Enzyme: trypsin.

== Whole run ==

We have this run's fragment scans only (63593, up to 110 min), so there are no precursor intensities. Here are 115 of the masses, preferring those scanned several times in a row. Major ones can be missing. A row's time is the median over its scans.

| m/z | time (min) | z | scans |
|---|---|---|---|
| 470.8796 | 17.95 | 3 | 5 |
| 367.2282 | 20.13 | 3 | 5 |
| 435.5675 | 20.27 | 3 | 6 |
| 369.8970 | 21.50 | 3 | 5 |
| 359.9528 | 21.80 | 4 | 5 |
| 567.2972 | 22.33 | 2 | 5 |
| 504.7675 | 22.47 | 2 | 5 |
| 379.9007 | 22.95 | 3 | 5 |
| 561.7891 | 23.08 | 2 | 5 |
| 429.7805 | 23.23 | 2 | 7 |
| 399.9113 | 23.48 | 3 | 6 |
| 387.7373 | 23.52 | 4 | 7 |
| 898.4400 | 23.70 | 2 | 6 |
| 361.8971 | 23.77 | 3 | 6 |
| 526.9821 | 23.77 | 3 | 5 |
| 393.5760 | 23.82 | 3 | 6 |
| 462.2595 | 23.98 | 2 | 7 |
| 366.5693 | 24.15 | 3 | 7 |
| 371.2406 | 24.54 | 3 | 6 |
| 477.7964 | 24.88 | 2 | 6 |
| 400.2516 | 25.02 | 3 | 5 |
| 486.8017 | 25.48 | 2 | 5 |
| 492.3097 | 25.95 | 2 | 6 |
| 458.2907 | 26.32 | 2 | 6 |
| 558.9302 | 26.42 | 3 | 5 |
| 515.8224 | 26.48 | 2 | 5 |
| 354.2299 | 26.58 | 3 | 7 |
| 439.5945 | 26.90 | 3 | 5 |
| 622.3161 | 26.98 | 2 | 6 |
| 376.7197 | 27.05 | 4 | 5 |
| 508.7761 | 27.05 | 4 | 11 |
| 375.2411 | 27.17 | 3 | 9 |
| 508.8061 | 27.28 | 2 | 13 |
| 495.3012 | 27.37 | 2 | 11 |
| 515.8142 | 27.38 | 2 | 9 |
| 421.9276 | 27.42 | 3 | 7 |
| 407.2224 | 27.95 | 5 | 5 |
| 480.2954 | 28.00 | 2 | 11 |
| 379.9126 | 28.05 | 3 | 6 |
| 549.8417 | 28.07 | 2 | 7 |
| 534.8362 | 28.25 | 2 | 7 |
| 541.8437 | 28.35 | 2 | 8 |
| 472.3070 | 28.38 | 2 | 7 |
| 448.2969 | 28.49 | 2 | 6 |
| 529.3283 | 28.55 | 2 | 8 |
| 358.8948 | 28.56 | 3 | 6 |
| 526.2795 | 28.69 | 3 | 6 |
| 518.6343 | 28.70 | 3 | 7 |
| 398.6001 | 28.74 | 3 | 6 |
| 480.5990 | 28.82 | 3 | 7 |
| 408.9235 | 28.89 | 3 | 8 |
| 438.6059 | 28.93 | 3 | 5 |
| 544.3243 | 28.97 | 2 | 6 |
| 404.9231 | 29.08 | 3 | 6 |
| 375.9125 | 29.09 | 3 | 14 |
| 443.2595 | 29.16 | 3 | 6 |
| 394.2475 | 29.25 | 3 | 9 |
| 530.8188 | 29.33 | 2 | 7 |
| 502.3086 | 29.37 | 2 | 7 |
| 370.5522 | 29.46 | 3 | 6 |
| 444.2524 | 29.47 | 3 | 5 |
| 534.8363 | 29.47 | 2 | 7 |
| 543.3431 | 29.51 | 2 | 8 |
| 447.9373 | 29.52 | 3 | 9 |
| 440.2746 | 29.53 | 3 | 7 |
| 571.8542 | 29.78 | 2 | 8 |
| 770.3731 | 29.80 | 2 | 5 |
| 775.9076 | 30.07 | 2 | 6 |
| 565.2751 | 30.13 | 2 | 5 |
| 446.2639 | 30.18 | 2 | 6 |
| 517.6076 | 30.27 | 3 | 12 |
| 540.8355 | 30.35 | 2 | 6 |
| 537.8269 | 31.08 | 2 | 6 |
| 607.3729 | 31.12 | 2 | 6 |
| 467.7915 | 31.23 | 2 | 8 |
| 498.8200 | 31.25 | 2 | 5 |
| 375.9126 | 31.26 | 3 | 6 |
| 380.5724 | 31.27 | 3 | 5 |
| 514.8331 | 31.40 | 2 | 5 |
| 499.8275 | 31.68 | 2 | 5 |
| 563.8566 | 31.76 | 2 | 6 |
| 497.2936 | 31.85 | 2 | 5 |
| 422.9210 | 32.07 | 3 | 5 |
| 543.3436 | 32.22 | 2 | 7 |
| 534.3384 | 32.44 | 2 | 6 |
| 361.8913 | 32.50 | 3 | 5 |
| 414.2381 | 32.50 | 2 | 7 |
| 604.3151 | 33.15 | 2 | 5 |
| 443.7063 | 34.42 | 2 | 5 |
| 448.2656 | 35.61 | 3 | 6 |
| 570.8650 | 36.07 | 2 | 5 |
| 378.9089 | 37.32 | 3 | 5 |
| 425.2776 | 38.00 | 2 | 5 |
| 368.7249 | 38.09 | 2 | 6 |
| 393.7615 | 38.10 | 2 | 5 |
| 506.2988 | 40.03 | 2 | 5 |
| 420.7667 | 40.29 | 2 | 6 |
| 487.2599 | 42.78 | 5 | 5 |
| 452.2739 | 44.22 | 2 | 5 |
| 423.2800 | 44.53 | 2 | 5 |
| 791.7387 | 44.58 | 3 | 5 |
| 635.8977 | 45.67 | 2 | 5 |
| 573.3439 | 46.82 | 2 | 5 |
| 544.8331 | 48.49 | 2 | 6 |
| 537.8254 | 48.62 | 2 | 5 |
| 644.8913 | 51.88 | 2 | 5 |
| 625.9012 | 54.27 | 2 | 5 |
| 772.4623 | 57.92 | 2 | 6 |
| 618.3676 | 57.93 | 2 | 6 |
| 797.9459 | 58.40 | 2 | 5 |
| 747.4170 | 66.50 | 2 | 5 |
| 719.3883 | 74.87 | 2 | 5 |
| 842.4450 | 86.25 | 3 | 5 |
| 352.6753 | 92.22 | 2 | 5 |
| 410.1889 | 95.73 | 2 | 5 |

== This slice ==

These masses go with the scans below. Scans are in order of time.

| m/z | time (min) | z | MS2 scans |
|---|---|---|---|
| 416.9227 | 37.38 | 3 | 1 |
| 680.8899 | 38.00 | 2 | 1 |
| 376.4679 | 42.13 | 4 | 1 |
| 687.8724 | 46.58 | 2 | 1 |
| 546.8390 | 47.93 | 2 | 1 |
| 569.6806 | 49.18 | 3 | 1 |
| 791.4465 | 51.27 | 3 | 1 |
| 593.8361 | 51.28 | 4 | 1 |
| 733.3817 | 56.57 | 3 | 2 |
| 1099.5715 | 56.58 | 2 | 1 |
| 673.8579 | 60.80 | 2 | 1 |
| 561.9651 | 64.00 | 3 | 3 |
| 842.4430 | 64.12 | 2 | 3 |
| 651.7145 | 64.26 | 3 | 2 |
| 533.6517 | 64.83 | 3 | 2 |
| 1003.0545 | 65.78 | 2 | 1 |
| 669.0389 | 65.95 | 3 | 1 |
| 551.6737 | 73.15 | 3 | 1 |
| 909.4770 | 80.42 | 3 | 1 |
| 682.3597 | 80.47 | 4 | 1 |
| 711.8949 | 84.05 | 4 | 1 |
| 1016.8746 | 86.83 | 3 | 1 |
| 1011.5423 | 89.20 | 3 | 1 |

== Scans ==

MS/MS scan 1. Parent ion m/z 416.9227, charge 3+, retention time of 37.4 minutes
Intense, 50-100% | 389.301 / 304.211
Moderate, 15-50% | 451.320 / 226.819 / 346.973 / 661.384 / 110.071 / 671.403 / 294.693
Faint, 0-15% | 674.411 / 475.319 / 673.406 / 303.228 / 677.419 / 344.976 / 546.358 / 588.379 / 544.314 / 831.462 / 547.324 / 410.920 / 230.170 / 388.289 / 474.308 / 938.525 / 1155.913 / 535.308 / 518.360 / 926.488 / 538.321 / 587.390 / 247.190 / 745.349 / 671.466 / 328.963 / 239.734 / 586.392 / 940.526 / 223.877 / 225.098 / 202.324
Shortlist: unassigned

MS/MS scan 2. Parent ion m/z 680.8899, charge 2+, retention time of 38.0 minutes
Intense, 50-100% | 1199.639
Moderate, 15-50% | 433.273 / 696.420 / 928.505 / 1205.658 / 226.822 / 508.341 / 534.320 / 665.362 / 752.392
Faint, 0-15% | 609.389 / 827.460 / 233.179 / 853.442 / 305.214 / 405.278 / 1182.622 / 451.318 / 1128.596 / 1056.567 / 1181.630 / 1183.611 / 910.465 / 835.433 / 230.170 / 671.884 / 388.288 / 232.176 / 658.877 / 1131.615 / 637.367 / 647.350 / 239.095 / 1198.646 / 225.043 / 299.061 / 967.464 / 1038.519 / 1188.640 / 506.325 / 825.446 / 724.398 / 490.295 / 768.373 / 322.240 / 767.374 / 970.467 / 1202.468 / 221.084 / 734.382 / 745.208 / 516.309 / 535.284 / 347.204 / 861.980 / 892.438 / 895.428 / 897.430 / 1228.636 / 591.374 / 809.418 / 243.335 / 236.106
Shortlist:
1) (tmtpro)-QTMSTGK(tmtpro): 0.99
Annotated peaks:
m/z 305.214: intact tag
m/z 405.278: a1
m/z 433.273: b1
m/z 451.318: y1
m/z 506.325: a2
m/z 508.341: y2
m/z 516.309: b2-18
m/z 534.320: b2
m/z 591.374: y3-18
m/z 609.389: y3
m/z 637.367: a3
m/z 647.350: b3-18
m/z 665.362: b3
m/z 671.884: precursor-18(2+)
m/z 696.420: y4
m/z 724.398: a4
m/z 734.382: b4-18
m/z 752.392: b4
m/z 825.446: a5
m/z 827.460: y5
m/z 835.433: b5-18
m/z 853.442: b5
m/z 910.465: b6
m/z 928.505: y6

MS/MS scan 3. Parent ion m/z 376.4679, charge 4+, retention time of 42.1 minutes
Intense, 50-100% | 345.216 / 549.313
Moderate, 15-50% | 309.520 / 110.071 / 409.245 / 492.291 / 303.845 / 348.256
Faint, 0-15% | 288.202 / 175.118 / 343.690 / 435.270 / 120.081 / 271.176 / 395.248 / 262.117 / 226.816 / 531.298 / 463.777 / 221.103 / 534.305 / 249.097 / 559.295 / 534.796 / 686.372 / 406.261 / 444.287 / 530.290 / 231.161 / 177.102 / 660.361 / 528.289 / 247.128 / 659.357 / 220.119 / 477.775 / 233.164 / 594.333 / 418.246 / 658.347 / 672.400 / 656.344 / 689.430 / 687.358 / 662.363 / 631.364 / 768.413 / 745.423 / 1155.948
Shortlist:
1) (tmtpro)-RLDQHGGFIR: 0.99
Annotated peaks:
m/z 110.071: imm H
m/z 120.081: imm F
m/z 175.118: y1
m/z 231.161: b1(2+)
m/z 262.117: internal GGF
m/z 271.176: y2-17
m/z 288.202: y2
m/z 343.690: y6(2+)
m/z 345.216: b3(2+)
m/z 409.245: b4(2+)
m/z 418.246: y3-17
m/z 435.270: y3
m/z 477.775: b5(2+)
m/z 492.291: y4
m/z 534.796: b7(2+)
m/z 549.313: y5
m/z 672.400: b3-17
m/z 686.372: y6
m/z 689.430: b3

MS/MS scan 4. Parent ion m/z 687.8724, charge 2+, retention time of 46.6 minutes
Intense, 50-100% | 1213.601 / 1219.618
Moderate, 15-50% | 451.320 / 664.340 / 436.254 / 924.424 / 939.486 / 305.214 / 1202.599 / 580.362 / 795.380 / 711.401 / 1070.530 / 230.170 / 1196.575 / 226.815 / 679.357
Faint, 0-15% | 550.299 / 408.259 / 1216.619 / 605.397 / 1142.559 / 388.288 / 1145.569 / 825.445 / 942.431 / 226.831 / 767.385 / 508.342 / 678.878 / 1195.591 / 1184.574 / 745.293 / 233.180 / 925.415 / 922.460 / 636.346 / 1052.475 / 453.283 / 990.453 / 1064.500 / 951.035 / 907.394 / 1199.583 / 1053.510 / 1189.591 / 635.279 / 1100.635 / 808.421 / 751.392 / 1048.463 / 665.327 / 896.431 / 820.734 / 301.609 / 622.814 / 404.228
Shortlist:
1) (tmtpro)-MGGNMQ(deam)K(tmtpro): 0.99
Annotated peaks:
m/z 305.214: intact tag
m/z 408.259: a1
m/z 436.254: b1
m/z 451.320: y1
m/z 550.299: b3
m/z 580.362: y2
m/z 636.346: a4
m/z 664.340: b4
m/z 679.357: precursor-17(2+)
m/z 711.401: y3
m/z 767.385: a5
m/z 795.380: b5
m/z 808.421: y4-17
m/z 825.445: y4
m/z 896.431: a6
m/z 907.394: b6-17
m/z 922.460: y6-17
m/z 924.424: b6
m/z 939.486: y6

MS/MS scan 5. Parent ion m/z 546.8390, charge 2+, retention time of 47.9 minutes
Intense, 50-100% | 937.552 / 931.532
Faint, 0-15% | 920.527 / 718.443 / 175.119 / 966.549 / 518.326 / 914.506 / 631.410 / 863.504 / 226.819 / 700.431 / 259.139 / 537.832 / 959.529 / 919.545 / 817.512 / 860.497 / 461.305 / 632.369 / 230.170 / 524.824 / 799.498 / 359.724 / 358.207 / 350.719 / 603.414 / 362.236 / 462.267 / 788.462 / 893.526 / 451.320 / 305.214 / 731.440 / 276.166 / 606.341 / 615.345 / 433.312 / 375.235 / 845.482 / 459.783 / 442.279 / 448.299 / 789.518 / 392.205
Shortlist:
1) (tmtpro)-GVGISVTR: 0.99
Annotated peaks:
m/z 175.119: y1
m/z 259.139: y2-17
m/z 276.166: y2
m/z 305.214: intact tag
m/z 358.207: y3-17
m/z 362.236: b1
m/z 375.235: y3
m/z 433.312: a2
m/z 461.305: b2
m/z 462.267: y4
m/z 518.326: b3
m/z 537.832: precursor-18(2+)
m/z 603.414: a4
m/z 615.345: y6-17
m/z 631.410: b4
m/z 632.369: y6
m/z 700.431: b5-18
m/z 718.443: b5
m/z 731.440: y7
m/z 789.518: a6
m/z 799.498: b6-18
m/z 817.512: b6

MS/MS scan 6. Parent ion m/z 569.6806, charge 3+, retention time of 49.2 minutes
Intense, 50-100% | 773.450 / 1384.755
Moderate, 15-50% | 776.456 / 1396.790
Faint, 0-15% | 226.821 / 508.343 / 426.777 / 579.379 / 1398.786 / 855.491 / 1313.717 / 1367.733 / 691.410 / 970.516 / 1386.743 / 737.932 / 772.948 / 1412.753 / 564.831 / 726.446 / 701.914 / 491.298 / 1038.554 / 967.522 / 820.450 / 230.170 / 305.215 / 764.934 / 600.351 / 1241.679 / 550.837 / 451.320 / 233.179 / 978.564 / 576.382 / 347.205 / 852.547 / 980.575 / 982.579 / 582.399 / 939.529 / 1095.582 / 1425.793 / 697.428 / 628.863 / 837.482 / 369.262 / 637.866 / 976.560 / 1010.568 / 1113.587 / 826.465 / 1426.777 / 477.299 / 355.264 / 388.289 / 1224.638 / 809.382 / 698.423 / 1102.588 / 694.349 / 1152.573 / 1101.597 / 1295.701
Shortlist:
1) (tmtpro)-K(tmtpro)DEFAGK(tmtpro): 0.99
Annotated peaks:
m/z 305.215: intact tag
m/z 369.262: b1(2+)
m/z 426.777: b2(2+)
m/z 451.320: y1
m/z 491.298: b3(2+)
m/z 508.343: y2
m/z 564.831: b4(2+)
m/z 579.379: y3
m/z 600.351: b5(2+)
m/z 628.863: b6(2+)
m/z 726.446: y4
m/z 837.482: y5-18
m/z 852.547: b2
m/z 855.491: y5
m/z 970.516: y6

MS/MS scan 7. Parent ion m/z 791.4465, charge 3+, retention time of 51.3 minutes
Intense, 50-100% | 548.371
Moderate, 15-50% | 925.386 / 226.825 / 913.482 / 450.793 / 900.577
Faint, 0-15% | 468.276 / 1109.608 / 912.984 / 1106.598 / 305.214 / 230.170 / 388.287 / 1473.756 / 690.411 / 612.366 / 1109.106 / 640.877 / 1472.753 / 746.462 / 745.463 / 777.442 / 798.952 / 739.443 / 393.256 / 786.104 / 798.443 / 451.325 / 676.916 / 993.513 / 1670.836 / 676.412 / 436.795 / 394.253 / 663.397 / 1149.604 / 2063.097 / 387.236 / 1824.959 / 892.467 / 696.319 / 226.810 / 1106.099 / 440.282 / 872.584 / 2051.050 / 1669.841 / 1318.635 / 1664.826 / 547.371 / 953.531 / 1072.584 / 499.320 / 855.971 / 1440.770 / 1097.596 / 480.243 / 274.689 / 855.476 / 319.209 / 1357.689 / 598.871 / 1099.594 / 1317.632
Shortlist:
1) (tmtpro)-YK(tmtpro)PPEGVTDNDPK(tmtpro): 0.99
Annotated peaks:
m/z 274.689: y2(2+)
m/z 305.214: intact tag
m/z 440.282: a1
m/z 450.793: b2(2+)
m/z 468.276: b1
m/z 480.243: internal PPEGV
m/z 499.320: b3(2+)
m/z 548.371: y2
m/z 612.366: b5(2+)
m/z 640.877: b6(2+)
m/z 663.397: y3
m/z 690.411: b7(2+)
m/z 777.442: y4
m/z 798.443: b9(2+)
m/z 798.952: b9(2+) iso1
m/z 855.476: b10(2+)
m/z 855.971: b10(2+) iso1
m/z 872.584: a2
m/z 892.467: y5
m/z 900.577: b2
m/z 912.984: b11(2+)
m/z 913.482: b11(2+) iso1
m/z 993.513: y6
m/z 1149.604: y8
m/z 1357.689: y10-18
m/z 1472.753: y11
m/z 1473.756: y11 iso1
m/z 1824.959: b11

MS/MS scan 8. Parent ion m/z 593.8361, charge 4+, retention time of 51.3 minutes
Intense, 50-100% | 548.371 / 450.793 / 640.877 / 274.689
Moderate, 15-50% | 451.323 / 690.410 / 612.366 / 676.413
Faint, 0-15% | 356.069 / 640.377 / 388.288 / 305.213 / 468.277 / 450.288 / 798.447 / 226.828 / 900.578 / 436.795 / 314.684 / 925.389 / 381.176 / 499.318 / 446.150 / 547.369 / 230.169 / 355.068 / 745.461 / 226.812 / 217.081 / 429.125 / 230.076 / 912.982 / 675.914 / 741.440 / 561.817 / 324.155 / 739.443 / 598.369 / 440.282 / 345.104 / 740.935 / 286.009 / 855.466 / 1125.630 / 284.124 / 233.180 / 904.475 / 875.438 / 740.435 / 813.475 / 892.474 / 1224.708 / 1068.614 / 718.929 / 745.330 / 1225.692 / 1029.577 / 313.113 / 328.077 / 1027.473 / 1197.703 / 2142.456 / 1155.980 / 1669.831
Same neutral mass as scan 7, at another charge and at about the same time. Recurring here: that scan's b6(2+), b7(2+), b9(2+), b10(2+), b11(2+), y2, y2(2+) and y5.
Shortlist:
1) (tmtpro)-YK(tmtpro)PPEGVTDNDPK(tmtpro): 0.99
Annotated peaks:
m/z 217.081: internal TD
m/z 230.076: internal DN
m/z 274.689: y2(2+)
m/z 284.124: internal PEG
m/z 305.213: intact tag
m/z 324.155: internal PPE
m/z 345.104: internal DND
m/z 381.176: internal PPEG
m/z 440.282: a1
m/z 446.150: internal TDND
m/z 450.793: b2(2+)
m/z 451.323: y1
m/z 468.277: b1
m/z 499.318: b3(2+)
m/z 548.371: y2
m/z 612.366: b5(2+)
m/z 640.877: b6(2+)
m/z 690.410: b7(2+)
m/z 740.935: b8(2+)
m/z 741.440: b8(2+) iso1
m/z 798.447: b9(2+)
m/z 855.466: b10(2+)
m/z 875.438: y5-17
m/z 892.474: y5
m/z 900.578: b2
m/z 904.475: b11-17(2+)
m/z 912.982: b11(2+)

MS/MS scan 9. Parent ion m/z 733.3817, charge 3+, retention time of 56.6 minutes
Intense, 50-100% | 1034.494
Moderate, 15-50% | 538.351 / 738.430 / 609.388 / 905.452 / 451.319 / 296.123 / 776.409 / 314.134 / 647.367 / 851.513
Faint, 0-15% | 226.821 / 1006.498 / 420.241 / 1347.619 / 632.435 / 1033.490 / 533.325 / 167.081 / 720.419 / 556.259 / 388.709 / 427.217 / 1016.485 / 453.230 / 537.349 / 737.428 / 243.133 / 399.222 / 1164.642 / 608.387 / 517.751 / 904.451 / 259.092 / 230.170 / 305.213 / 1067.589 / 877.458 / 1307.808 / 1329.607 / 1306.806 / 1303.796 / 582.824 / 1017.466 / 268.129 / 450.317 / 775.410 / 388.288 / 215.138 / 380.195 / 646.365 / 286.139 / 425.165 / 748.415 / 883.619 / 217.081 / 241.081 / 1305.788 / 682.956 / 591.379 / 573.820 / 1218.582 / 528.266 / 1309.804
Shortlist:
1) (tmtpro)-DLNEEEPSEIEASK(tmtpro): 0.99
Annotated peaks:
m/z 215.138: internal EI-28
m/z 217.081: internal SE
m/z 241.081: internal EE-18
m/z 243.133: internal EI
m/z 259.092: internal EE
m/z 296.123: internal EPS-18
m/z 305.213: intact tag
m/z 314.134: internal EPS
m/z 420.241: b1
m/z 427.217: internal PSEI
m/z 451.319: y1
m/z 533.325: b2
m/z 538.351: y2
m/z 556.259: internal PSEIE
m/z 573.820: y8-18(2+)
m/z 582.824: y8(2+)
m/z 591.379: y3-18
m/z 609.388: y3
m/z 647.367: b3
m/z 720.419: y4-18
m/z 738.430: y4
m/z 748.415: a4
m/z 776.409: b4
m/z 851.513: y5
m/z 877.458: a5
m/z 905.452: b5
m/z 1006.498: a6
m/z 1016.485: b6-18
m/z 1017.466: b6-17
m/z 1034.494: b6
m/z 1067.589: y7
m/z 1164.642: y8
m/z 1218.582: b8
m/z 1329.607: b9-18
m/z 1347.619: b9

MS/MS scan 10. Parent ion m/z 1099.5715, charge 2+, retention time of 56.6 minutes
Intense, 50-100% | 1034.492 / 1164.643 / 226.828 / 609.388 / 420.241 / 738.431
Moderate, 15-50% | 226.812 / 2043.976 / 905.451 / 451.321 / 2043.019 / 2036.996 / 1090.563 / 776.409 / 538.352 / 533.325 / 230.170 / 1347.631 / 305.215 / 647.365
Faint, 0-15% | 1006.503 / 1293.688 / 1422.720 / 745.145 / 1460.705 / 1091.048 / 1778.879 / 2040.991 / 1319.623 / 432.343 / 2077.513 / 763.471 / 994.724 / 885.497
The same neutral mass as scan 9, in a different charge state and at about the same time. The peaks in common include scan 9's b5, b6, b9, y1, y2, y3, y4 and y8.
Shortlist:
1) (tmtpro)-DLNEEEPSEIEASK(tmtpro): 0.99
Annotated peaks:
m/z 305.215: intact tag
m/z 420.241: b1
m/z 451.321: y1
m/z 533.325: b2
m/z 538.352: y2
m/z 609.388: y3
m/z 647.365: b3
m/z 738.431: y4
m/z 776.409: b4
m/z 905.451: b5
m/z 1006.503: a6
m/z 1034.492: b6
m/z 1090.563: precursor-18(2+)
m/z 1091.048: precursor-17(2+)
m/z 1164.643: y8
m/z 1293.688: y9
m/z 1319.623: a9
m/z 1347.631: b9
m/z 1422.720: y10
m/z 1460.705: b10
m/z 1778.879: y13

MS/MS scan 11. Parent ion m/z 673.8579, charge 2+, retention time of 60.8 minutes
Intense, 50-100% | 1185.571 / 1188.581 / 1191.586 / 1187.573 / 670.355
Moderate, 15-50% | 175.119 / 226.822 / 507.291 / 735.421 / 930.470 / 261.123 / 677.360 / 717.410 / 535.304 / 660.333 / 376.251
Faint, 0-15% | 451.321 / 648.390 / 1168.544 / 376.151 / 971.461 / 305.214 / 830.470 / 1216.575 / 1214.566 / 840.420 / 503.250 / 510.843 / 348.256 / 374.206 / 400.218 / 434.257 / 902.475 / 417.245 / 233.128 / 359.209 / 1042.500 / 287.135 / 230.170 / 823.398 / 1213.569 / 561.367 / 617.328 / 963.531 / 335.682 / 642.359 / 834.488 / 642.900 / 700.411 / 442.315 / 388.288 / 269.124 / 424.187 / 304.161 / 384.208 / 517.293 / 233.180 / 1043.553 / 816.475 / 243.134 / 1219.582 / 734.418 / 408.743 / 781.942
Shortlist:
1) (tmtpro)-AMYPYIER: 0.99
Annotated peaks:
m/z 175.119: y1
m/z 287.135: y2-17
m/z 304.161: y2
m/z 305.214: intact tag
m/z 348.256: a1
m/z 374.206: internal PYI
m/z 376.251: b1
m/z 400.218: y3-17
m/z 417.245: y3
m/z 424.187: internal YPY
m/z 503.250: internal PYIE
m/z 507.291: b2
m/z 642.359: a3
m/z 660.333: y5-17
m/z 670.355: b3
m/z 677.360: y5
m/z 823.398: y6-17
m/z 840.420: y6
m/z 902.475: a5
m/z 930.470: b5
m/z 971.461: y7
m/z 1043.553: b6
Likely also present: (tmtpro)-ETISVEAPYDYTHK(tmtpro)K(tmtpro), charge 4, m/z 674.13; its peaks: y1 451.321, b2 535.304, b3 648.390, b4 735.421, b5 834.488, b6 963.531

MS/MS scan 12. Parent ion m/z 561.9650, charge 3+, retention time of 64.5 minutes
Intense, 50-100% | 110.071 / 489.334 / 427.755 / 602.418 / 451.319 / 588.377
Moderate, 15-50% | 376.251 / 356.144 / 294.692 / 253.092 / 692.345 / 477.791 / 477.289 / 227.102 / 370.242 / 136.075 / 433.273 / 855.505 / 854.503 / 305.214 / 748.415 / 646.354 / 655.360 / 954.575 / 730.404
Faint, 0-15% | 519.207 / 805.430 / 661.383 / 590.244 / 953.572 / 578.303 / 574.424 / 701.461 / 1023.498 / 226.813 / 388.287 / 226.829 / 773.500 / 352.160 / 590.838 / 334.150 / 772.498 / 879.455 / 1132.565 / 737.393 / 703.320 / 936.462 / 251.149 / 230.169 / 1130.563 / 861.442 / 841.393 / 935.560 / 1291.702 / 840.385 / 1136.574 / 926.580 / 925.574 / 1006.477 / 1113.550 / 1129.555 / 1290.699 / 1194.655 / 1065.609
Shortlist:
1) (tmtpro)-QEVSMLNFQQR: 0.90
Annotated peaks:
m/z 305.214: intact tag
m/z 433.273: b1
m/z 578.303: y4
m/z 661.383: b3
m/z 692.345: y5
m/z 730.404: b4-18
m/z 748.415: b4
m/z 805.430: y6
m/z 861.442: b5-18
m/z 879.455: b5
m/z 936.462: y7
m/z 1006.477: y8-17
m/z 1023.498: y8
Likely also present: (tmtpro)-ALIHDVPEEYAIHK(tmtpro), charge 4, m/z 561.57; its peaks: y1 451.319, b2 489.334, y2 588.377, b3 602.418, y3 701.461, y4 772.498, b5 854.503, y5 935.560, b6 953.572, y8 1290.699

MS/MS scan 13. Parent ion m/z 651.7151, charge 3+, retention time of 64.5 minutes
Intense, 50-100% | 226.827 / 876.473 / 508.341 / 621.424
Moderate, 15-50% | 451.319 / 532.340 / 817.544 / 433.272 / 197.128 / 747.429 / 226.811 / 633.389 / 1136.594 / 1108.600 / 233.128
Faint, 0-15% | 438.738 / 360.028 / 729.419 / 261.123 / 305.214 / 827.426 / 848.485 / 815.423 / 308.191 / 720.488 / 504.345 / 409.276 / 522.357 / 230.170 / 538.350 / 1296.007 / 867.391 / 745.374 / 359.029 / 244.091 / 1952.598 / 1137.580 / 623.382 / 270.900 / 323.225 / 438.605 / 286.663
Shortlist:
1) (tmtpro)-QVTDQPYPVIGK(tmtpro): 0.99
Annotated peaks:
m/z 197.128: internal PV
m/z 233.128: internal PY-28
m/z 244.091: internal DQ
m/z 261.123: internal PY
m/z 305.214: intact tag
m/z 409.276: y5(2+)
m/z 433.272: b1
m/z 451.319: y1
m/z 504.345: a2
m/z 508.341: y2
m/z 532.340: b2
m/z 621.424: y3
m/z 633.389: b3
m/z 720.488: y4
m/z 817.544: y5
m/z 876.473: b5
m/z 1108.600: a7
m/z 1136.594: b7

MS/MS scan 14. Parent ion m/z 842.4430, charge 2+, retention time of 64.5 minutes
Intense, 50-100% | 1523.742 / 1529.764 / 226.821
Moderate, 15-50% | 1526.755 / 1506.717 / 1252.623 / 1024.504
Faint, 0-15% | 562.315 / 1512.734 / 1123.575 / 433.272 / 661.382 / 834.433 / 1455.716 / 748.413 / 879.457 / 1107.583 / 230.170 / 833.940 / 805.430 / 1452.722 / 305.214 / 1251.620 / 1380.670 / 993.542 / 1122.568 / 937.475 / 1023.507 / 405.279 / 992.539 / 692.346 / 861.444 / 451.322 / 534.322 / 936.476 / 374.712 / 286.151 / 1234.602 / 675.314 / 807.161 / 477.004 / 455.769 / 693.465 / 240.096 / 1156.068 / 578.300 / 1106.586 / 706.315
The same neutral mass as scan 12, in a different charge state and at about the same time. Recurring here: that scan's b3, b4, b5, y4, y5, y6, y7 and y8.
Shortlist:
1) (tmtpro)-QEVSMLNFQQR: 0.99
Annotated peaks:
m/z 286.151: y2-17
m/z 305.214: intact tag
m/z 405.279: a1
m/z 433.272: b1
m/z 534.322: a2
m/z 562.315: b2
m/z 578.300: y4
m/z 661.382: b3
m/z 675.314: y5-17
m/z 692.346: y5
m/z 748.413: b4
m/z 805.430: y6
m/z 833.940: precursor-17(2+)
m/z 861.444: b5-18
m/z 879.457: b5
m/z 936.476: y7
m/z 992.539: b6
m/z 993.542: b6 iso1
m/z 1023.507: y8
m/z 1106.586: b7
m/z 1122.568: y9
m/z 1234.602: y10-17
m/z 1251.620: y10

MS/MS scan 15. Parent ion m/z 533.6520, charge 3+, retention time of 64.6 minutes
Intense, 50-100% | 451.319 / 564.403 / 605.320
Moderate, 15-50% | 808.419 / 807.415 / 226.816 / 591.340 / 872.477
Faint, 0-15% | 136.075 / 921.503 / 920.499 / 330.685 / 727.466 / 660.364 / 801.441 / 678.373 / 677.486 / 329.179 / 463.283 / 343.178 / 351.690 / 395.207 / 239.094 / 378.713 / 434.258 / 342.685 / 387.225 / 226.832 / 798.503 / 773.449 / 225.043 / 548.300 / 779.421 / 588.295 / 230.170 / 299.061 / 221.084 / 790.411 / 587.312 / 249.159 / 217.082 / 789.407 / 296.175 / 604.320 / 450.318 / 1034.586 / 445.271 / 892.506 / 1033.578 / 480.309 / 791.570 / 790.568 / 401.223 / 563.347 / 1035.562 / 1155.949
Shortlist:
1) (tmtpro)-ENGPVAYLK(tmtpro): 0.99
Annotated peaks:
m/z 136.075: imm Y
m/z 434.258: b1
m/z 451.319: y1
m/z 548.300: b2
m/z 564.403: y2
m/z 587.312: b3-18
m/z 588.295: b3-17
m/z 605.320: b3
m/z 727.466: y3
m/z 773.449: a5
m/z 798.503: y4
m/z 801.441: b5
m/z 872.477: b6

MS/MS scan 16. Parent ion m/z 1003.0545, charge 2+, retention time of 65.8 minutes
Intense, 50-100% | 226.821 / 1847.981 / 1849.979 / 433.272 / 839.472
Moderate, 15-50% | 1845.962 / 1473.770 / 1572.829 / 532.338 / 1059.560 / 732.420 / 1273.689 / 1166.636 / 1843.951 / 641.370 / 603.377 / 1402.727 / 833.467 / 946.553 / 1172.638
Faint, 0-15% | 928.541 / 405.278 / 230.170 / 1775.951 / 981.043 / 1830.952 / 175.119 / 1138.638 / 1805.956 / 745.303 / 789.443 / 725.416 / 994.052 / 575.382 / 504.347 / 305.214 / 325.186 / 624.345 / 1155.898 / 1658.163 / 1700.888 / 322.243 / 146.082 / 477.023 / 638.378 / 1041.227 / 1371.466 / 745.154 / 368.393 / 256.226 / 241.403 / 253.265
Shortlist:
1) (tmtpro)-QVAETIGYPTPNLAAR: 0.99
Annotated peaks:
m/z 175.119: y1
m/z 305.214: intact tag
m/z 325.186: internal PNL
m/z 405.278: a1
m/z 433.272: b1
m/z 504.347: a2
m/z 532.338: b2
m/z 575.382: a3
m/z 603.377: b3
m/z 624.345: y6-17
m/z 641.370: y6
m/z 732.420: b4
m/z 833.467: b5
m/z 839.472: y8
m/z 928.541: b6-18
m/z 946.553: b6
m/z 994.052: precursor-18(2+)
m/z 1059.560: y10
m/z 1138.638: a8
m/z 1166.636: b8
m/z 1172.638: y11
m/z 1273.689: y12
m/z 1402.727: y13
m/z 1473.770: y14
m/z 1572.829: y15

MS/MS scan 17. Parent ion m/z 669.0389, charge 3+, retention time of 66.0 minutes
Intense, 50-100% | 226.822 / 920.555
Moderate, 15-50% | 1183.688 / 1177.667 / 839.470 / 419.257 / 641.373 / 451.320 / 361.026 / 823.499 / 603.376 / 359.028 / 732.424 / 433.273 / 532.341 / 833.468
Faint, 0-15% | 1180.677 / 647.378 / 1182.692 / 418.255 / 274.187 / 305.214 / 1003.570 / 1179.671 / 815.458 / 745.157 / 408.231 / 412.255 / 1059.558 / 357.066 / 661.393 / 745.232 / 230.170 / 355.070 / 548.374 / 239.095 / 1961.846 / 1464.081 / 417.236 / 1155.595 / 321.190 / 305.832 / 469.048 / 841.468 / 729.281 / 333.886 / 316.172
The same neutral mass as scan 16, in a different charge state and at about the same time. Shared peaks include that scan's b1, b2, b3, b4, b5, y6, y8 and y10.
Shortlist:
1) (tmtpro)-QVAETIGYPTPNLAAR: 0.99
Annotated peaks:
m/z 305.214: intact tag
m/z 321.190: y6(2+)
m/z 433.273: b1
m/z 532.341: b2
m/z 603.376: b3
m/z 641.373: y6
m/z 732.424: b4
m/z 815.458: b5-18
m/z 833.468: b5
m/z 839.470: y8
m/z 1003.570: b7
m/z 1059.558: y10

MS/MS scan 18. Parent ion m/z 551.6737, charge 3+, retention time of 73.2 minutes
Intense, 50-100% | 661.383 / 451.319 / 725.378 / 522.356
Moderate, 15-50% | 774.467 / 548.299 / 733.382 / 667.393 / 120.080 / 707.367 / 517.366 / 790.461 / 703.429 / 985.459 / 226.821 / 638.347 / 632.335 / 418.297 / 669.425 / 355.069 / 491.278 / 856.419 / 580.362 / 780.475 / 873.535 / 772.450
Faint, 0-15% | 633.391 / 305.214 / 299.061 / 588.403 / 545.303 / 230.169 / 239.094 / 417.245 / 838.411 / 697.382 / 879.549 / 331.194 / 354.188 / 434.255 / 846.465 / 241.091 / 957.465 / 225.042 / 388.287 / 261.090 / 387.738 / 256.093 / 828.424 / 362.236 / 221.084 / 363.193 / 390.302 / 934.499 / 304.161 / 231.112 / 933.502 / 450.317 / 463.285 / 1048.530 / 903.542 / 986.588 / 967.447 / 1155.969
Shortlist:
1) (tmtpro)-ENLIVLSEK(tmtpro): 0.99
Annotated peaks:
m/z 305.214: intact tag
m/z 434.255: b1
m/z 451.319: y1
m/z 548.299: b2
m/z 580.362: y2
m/z 633.391: a3
m/z 661.383: b3
m/z 667.393: y3
m/z 774.467: b4
m/z 780.475: y4
m/z 873.535: b5
m/z 879.549: y5

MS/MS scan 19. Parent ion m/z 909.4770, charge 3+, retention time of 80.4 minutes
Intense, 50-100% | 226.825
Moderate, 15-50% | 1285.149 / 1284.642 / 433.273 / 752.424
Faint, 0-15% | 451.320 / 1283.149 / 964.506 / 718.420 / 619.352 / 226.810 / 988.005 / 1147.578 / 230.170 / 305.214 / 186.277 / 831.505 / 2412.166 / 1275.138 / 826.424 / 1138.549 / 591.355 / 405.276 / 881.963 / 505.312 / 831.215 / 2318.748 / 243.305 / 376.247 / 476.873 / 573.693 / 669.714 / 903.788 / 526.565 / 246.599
Shortlist:
1) (tmtpro)-QWVIEDNFVNGRPDWDK(tmtpro): 0.99
Annotated peaks:
m/z 305.214: intact tag
m/z 405.276: a1
m/z 433.273: b1
m/z 451.320: y1
m/z 591.355: a2
m/z 619.352: b2
m/z 718.420: b3
m/z 752.424: y3
m/z 826.424: y11(2+)
m/z 831.505: b4
m/z 881.963: b12(2+)
m/z 964.506: y5
m/z 988.005: b14(2+)
m/z 1138.549: b16(2+)
m/z 1147.578: y16(2+)

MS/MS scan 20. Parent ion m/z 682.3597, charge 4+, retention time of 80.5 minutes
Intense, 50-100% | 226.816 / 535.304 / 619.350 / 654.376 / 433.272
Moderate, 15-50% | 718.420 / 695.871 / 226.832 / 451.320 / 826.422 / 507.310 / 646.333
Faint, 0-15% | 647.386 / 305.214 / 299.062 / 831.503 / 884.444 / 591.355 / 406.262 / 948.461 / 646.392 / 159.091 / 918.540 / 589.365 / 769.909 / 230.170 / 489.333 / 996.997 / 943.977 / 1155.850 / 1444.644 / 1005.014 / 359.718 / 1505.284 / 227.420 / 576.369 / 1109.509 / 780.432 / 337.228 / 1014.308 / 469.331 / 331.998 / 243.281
The same neutral mass as scan 19, at another charge and at about the same time. The peaks in common include scan 19's b1, b2, b3, b4, y1 and y11(2+).
Shortlist:
1) (tmtpro)-QWVIEDNFVNGRPDWDK(tmtpro): 0.99
Annotated peaks:
m/z 159.091: imm W
m/z 305.214: intact tag
m/z 433.272: b1
m/z 451.320: y1
m/z 591.355: a2
m/z 619.350: b2
m/z 646.333: y8(2+)
m/z 695.871: y9(2+)
m/z 718.420: b3
m/z 826.422: y11(2+)
m/z 831.503: b4
m/z 948.461: y13(2+)

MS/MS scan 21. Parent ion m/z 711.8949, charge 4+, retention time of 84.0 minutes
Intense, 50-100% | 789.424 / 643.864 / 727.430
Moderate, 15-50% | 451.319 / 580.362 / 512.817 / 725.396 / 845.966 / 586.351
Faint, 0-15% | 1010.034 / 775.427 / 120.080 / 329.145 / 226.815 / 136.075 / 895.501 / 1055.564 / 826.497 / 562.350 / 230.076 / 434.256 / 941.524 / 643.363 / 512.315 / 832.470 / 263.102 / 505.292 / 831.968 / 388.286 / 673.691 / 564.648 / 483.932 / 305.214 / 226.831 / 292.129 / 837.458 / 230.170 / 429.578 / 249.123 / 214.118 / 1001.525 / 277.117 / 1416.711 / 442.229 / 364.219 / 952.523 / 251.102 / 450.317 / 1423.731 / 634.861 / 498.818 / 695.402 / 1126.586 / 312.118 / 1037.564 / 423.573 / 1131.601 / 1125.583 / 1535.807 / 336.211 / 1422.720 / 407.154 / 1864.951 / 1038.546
Shortlist:
1) (tmtpro)-EASK(tmtpro)FDYQIVNDVFEK(tmtpro): 0.99
Annotated peaks:
m/z 120.080: imm F
m/z 136.075: imm Y
m/z 214.118: internal VN
m/z 230.076: internal ND
m/z 249.123: internal FE-28
m/z 263.102: internal FD
m/z 277.117: internal FE
m/z 292.129: internal YQ
m/z 305.214: intact tag
m/z 329.145: internal VND
m/z 364.219: y3(2+)
m/z 407.154: internal DYQ
m/z 434.256: b1
m/z 442.229: internal IVND
m/z 451.319: y1
m/z 505.292: b2
m/z 512.817: b4(2+)
m/z 562.350: y2-18
m/z 580.362: y2
m/z 586.351: b5(2+)
m/z 634.861: b6-18(2+)
m/z 643.864: b6(2+)
m/z 695.402: internal K(tmtpro)FD
m/z 725.396: b7(2+)
m/z 727.430: y3
m/z 789.424: b8(2+)
m/z 826.497: y4
m/z 837.458: b9-17(2+)
m/z 845.966: b9(2+)
m/z 895.501: b10(2+)
m/z 941.524: y5
m/z 952.523: b11(2+)
m/z 1001.525: b12-17(2+)
m/z 1010.034: b12(2+)
m/z 1037.564: y6-18
m/z 1038.546: y6-17
m/z 1055.564: y6

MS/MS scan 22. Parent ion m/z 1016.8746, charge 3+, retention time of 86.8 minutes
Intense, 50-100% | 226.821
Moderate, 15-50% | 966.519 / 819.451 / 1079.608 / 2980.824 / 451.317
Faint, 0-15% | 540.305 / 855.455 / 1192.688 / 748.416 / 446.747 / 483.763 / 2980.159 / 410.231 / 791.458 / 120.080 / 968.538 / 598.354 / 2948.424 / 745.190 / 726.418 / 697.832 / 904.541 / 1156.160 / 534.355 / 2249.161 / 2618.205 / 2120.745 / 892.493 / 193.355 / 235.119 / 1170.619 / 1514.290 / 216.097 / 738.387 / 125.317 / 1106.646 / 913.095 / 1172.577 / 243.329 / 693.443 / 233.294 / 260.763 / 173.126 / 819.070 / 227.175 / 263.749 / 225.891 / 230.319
Shortlist:
1) (tmtpro)-TLNDAFIILDESQNTTIEQM(ox)K(tmtpro): 0.99
Annotated peaks:
m/z 120.080: imm F
m/z 451.317: y1
m/z 534.355: y2-64
m/z 598.354: y2
m/z 726.418: y3
m/z 748.416: b4
m/z 791.458: a5
m/z 819.451: b5
m/z 855.455: y4
m/z 904.541: y5-64
m/z 966.519: b6
m/z 968.538: y5
m/z 1079.608: b7
m/z 1192.688: b8

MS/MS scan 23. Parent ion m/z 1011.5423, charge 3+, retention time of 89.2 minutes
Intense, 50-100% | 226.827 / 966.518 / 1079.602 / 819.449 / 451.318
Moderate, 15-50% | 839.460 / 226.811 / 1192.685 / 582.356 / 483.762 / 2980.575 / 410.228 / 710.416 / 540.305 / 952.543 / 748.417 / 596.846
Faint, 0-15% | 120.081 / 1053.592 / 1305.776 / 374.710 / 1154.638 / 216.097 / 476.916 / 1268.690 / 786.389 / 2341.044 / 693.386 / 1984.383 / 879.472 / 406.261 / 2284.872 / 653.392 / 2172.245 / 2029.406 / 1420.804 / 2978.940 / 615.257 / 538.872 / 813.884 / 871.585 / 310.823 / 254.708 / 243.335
Against scan 22, the neutral mass is about 16.00 Da lighter. Shared peaks include that scan's b4, b5, b6, b7, b8 and y1. Shifted by that mass: that scan's y2 to 582.356, y3 to 710.416, y4 to 839.460, y5 to 952.543.
Shortlist:
1) (tmtpro)-TLNDAFIILDESQNTTIEQMK(tmtpro): 0.99
Annotated peaks:
m/z 120.081: imm F
m/z 216.097: internal SQ
m/z 406.261: b1
m/z 451.318: y1
m/z 582.356: y2
m/z 693.386: y3-17
m/z 710.416: y3
m/z 748.417: b4
m/z 819.449: b5
m/z 839.460: y4
m/z 952.543: y5
m/z 966.518: b6
m/z 1053.592: y6
m/z 1079.602: b7
m/z 1154.638: y7
m/z 1192.685: b8
m/z 1268.690: y8
m/z 1305.776: b9
m/z 1420.804: b10

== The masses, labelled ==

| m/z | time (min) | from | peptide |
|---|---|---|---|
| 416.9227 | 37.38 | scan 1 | unlabelled |
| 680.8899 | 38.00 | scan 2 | (tmtpro)-QTMSTGK(tmtpro) |
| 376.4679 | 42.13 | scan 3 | (tmtpro)-RLDQHGGFIR |
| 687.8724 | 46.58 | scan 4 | (tmtpro)-MGGNMQ(deam)K(tmtpro) |
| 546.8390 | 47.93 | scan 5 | (tmtpro)-GVGISVTR |
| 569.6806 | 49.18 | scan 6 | (tmtpro)-K(tmtpro)DEFAGK(tmtpro) |
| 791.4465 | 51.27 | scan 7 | (tmtpro)-YK(tmtpro)PPEGVTDNDPK(tmtpro) |
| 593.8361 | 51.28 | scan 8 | (tmtpro)-YK(tmtpro)PPEGVTDNDPK(tmtpro) |
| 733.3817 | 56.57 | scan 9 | (tmtpro)-DLNEEEPSEIEASK(tmtpro) |
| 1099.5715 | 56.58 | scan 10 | (tmtpro)-DLNEEEPSEIEASK(tmtpro) |
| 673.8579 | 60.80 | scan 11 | (tmtpro)-AMYPYIER |
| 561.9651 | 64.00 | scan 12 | (tmtpro)-QEVSMLNFQQR |
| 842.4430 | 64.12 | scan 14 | (tmtpro)-QEVSMLNFQQR |
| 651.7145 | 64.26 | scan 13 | (tmtpro)-QVTDQPYPVIGK(tmtpro) |
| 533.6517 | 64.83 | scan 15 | (tmtpro)-ENGPVAYLK(tmtpro) |
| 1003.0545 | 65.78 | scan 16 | (tmtpro)-QVAETIGYPTPNLAAR |
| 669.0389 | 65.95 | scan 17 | (tmtpro)-QVAETIGYPTPNLAAR |
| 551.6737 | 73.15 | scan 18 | (tmtpro)-ENLIVLSEK(tmtpro) |
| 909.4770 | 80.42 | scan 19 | (tmtpro)-QWVIEDNFVNGRPDWDK(tmtpro) |
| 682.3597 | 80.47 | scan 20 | (tmtpro)-QWVIEDNFVNGRPDWDK(tmtpro) |
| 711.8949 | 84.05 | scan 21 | (tmtpro)-EASK(tmtpro)FDYQIVNDVFEK(tmtpro) |
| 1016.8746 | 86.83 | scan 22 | (tmtpro)-TLNDAFIILDESQNTTIEQM(ox)K(tmtpro) |
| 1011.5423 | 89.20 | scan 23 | (tmtpro)-TLNDAFIILDESQNTTIEQMK(tmtpro) |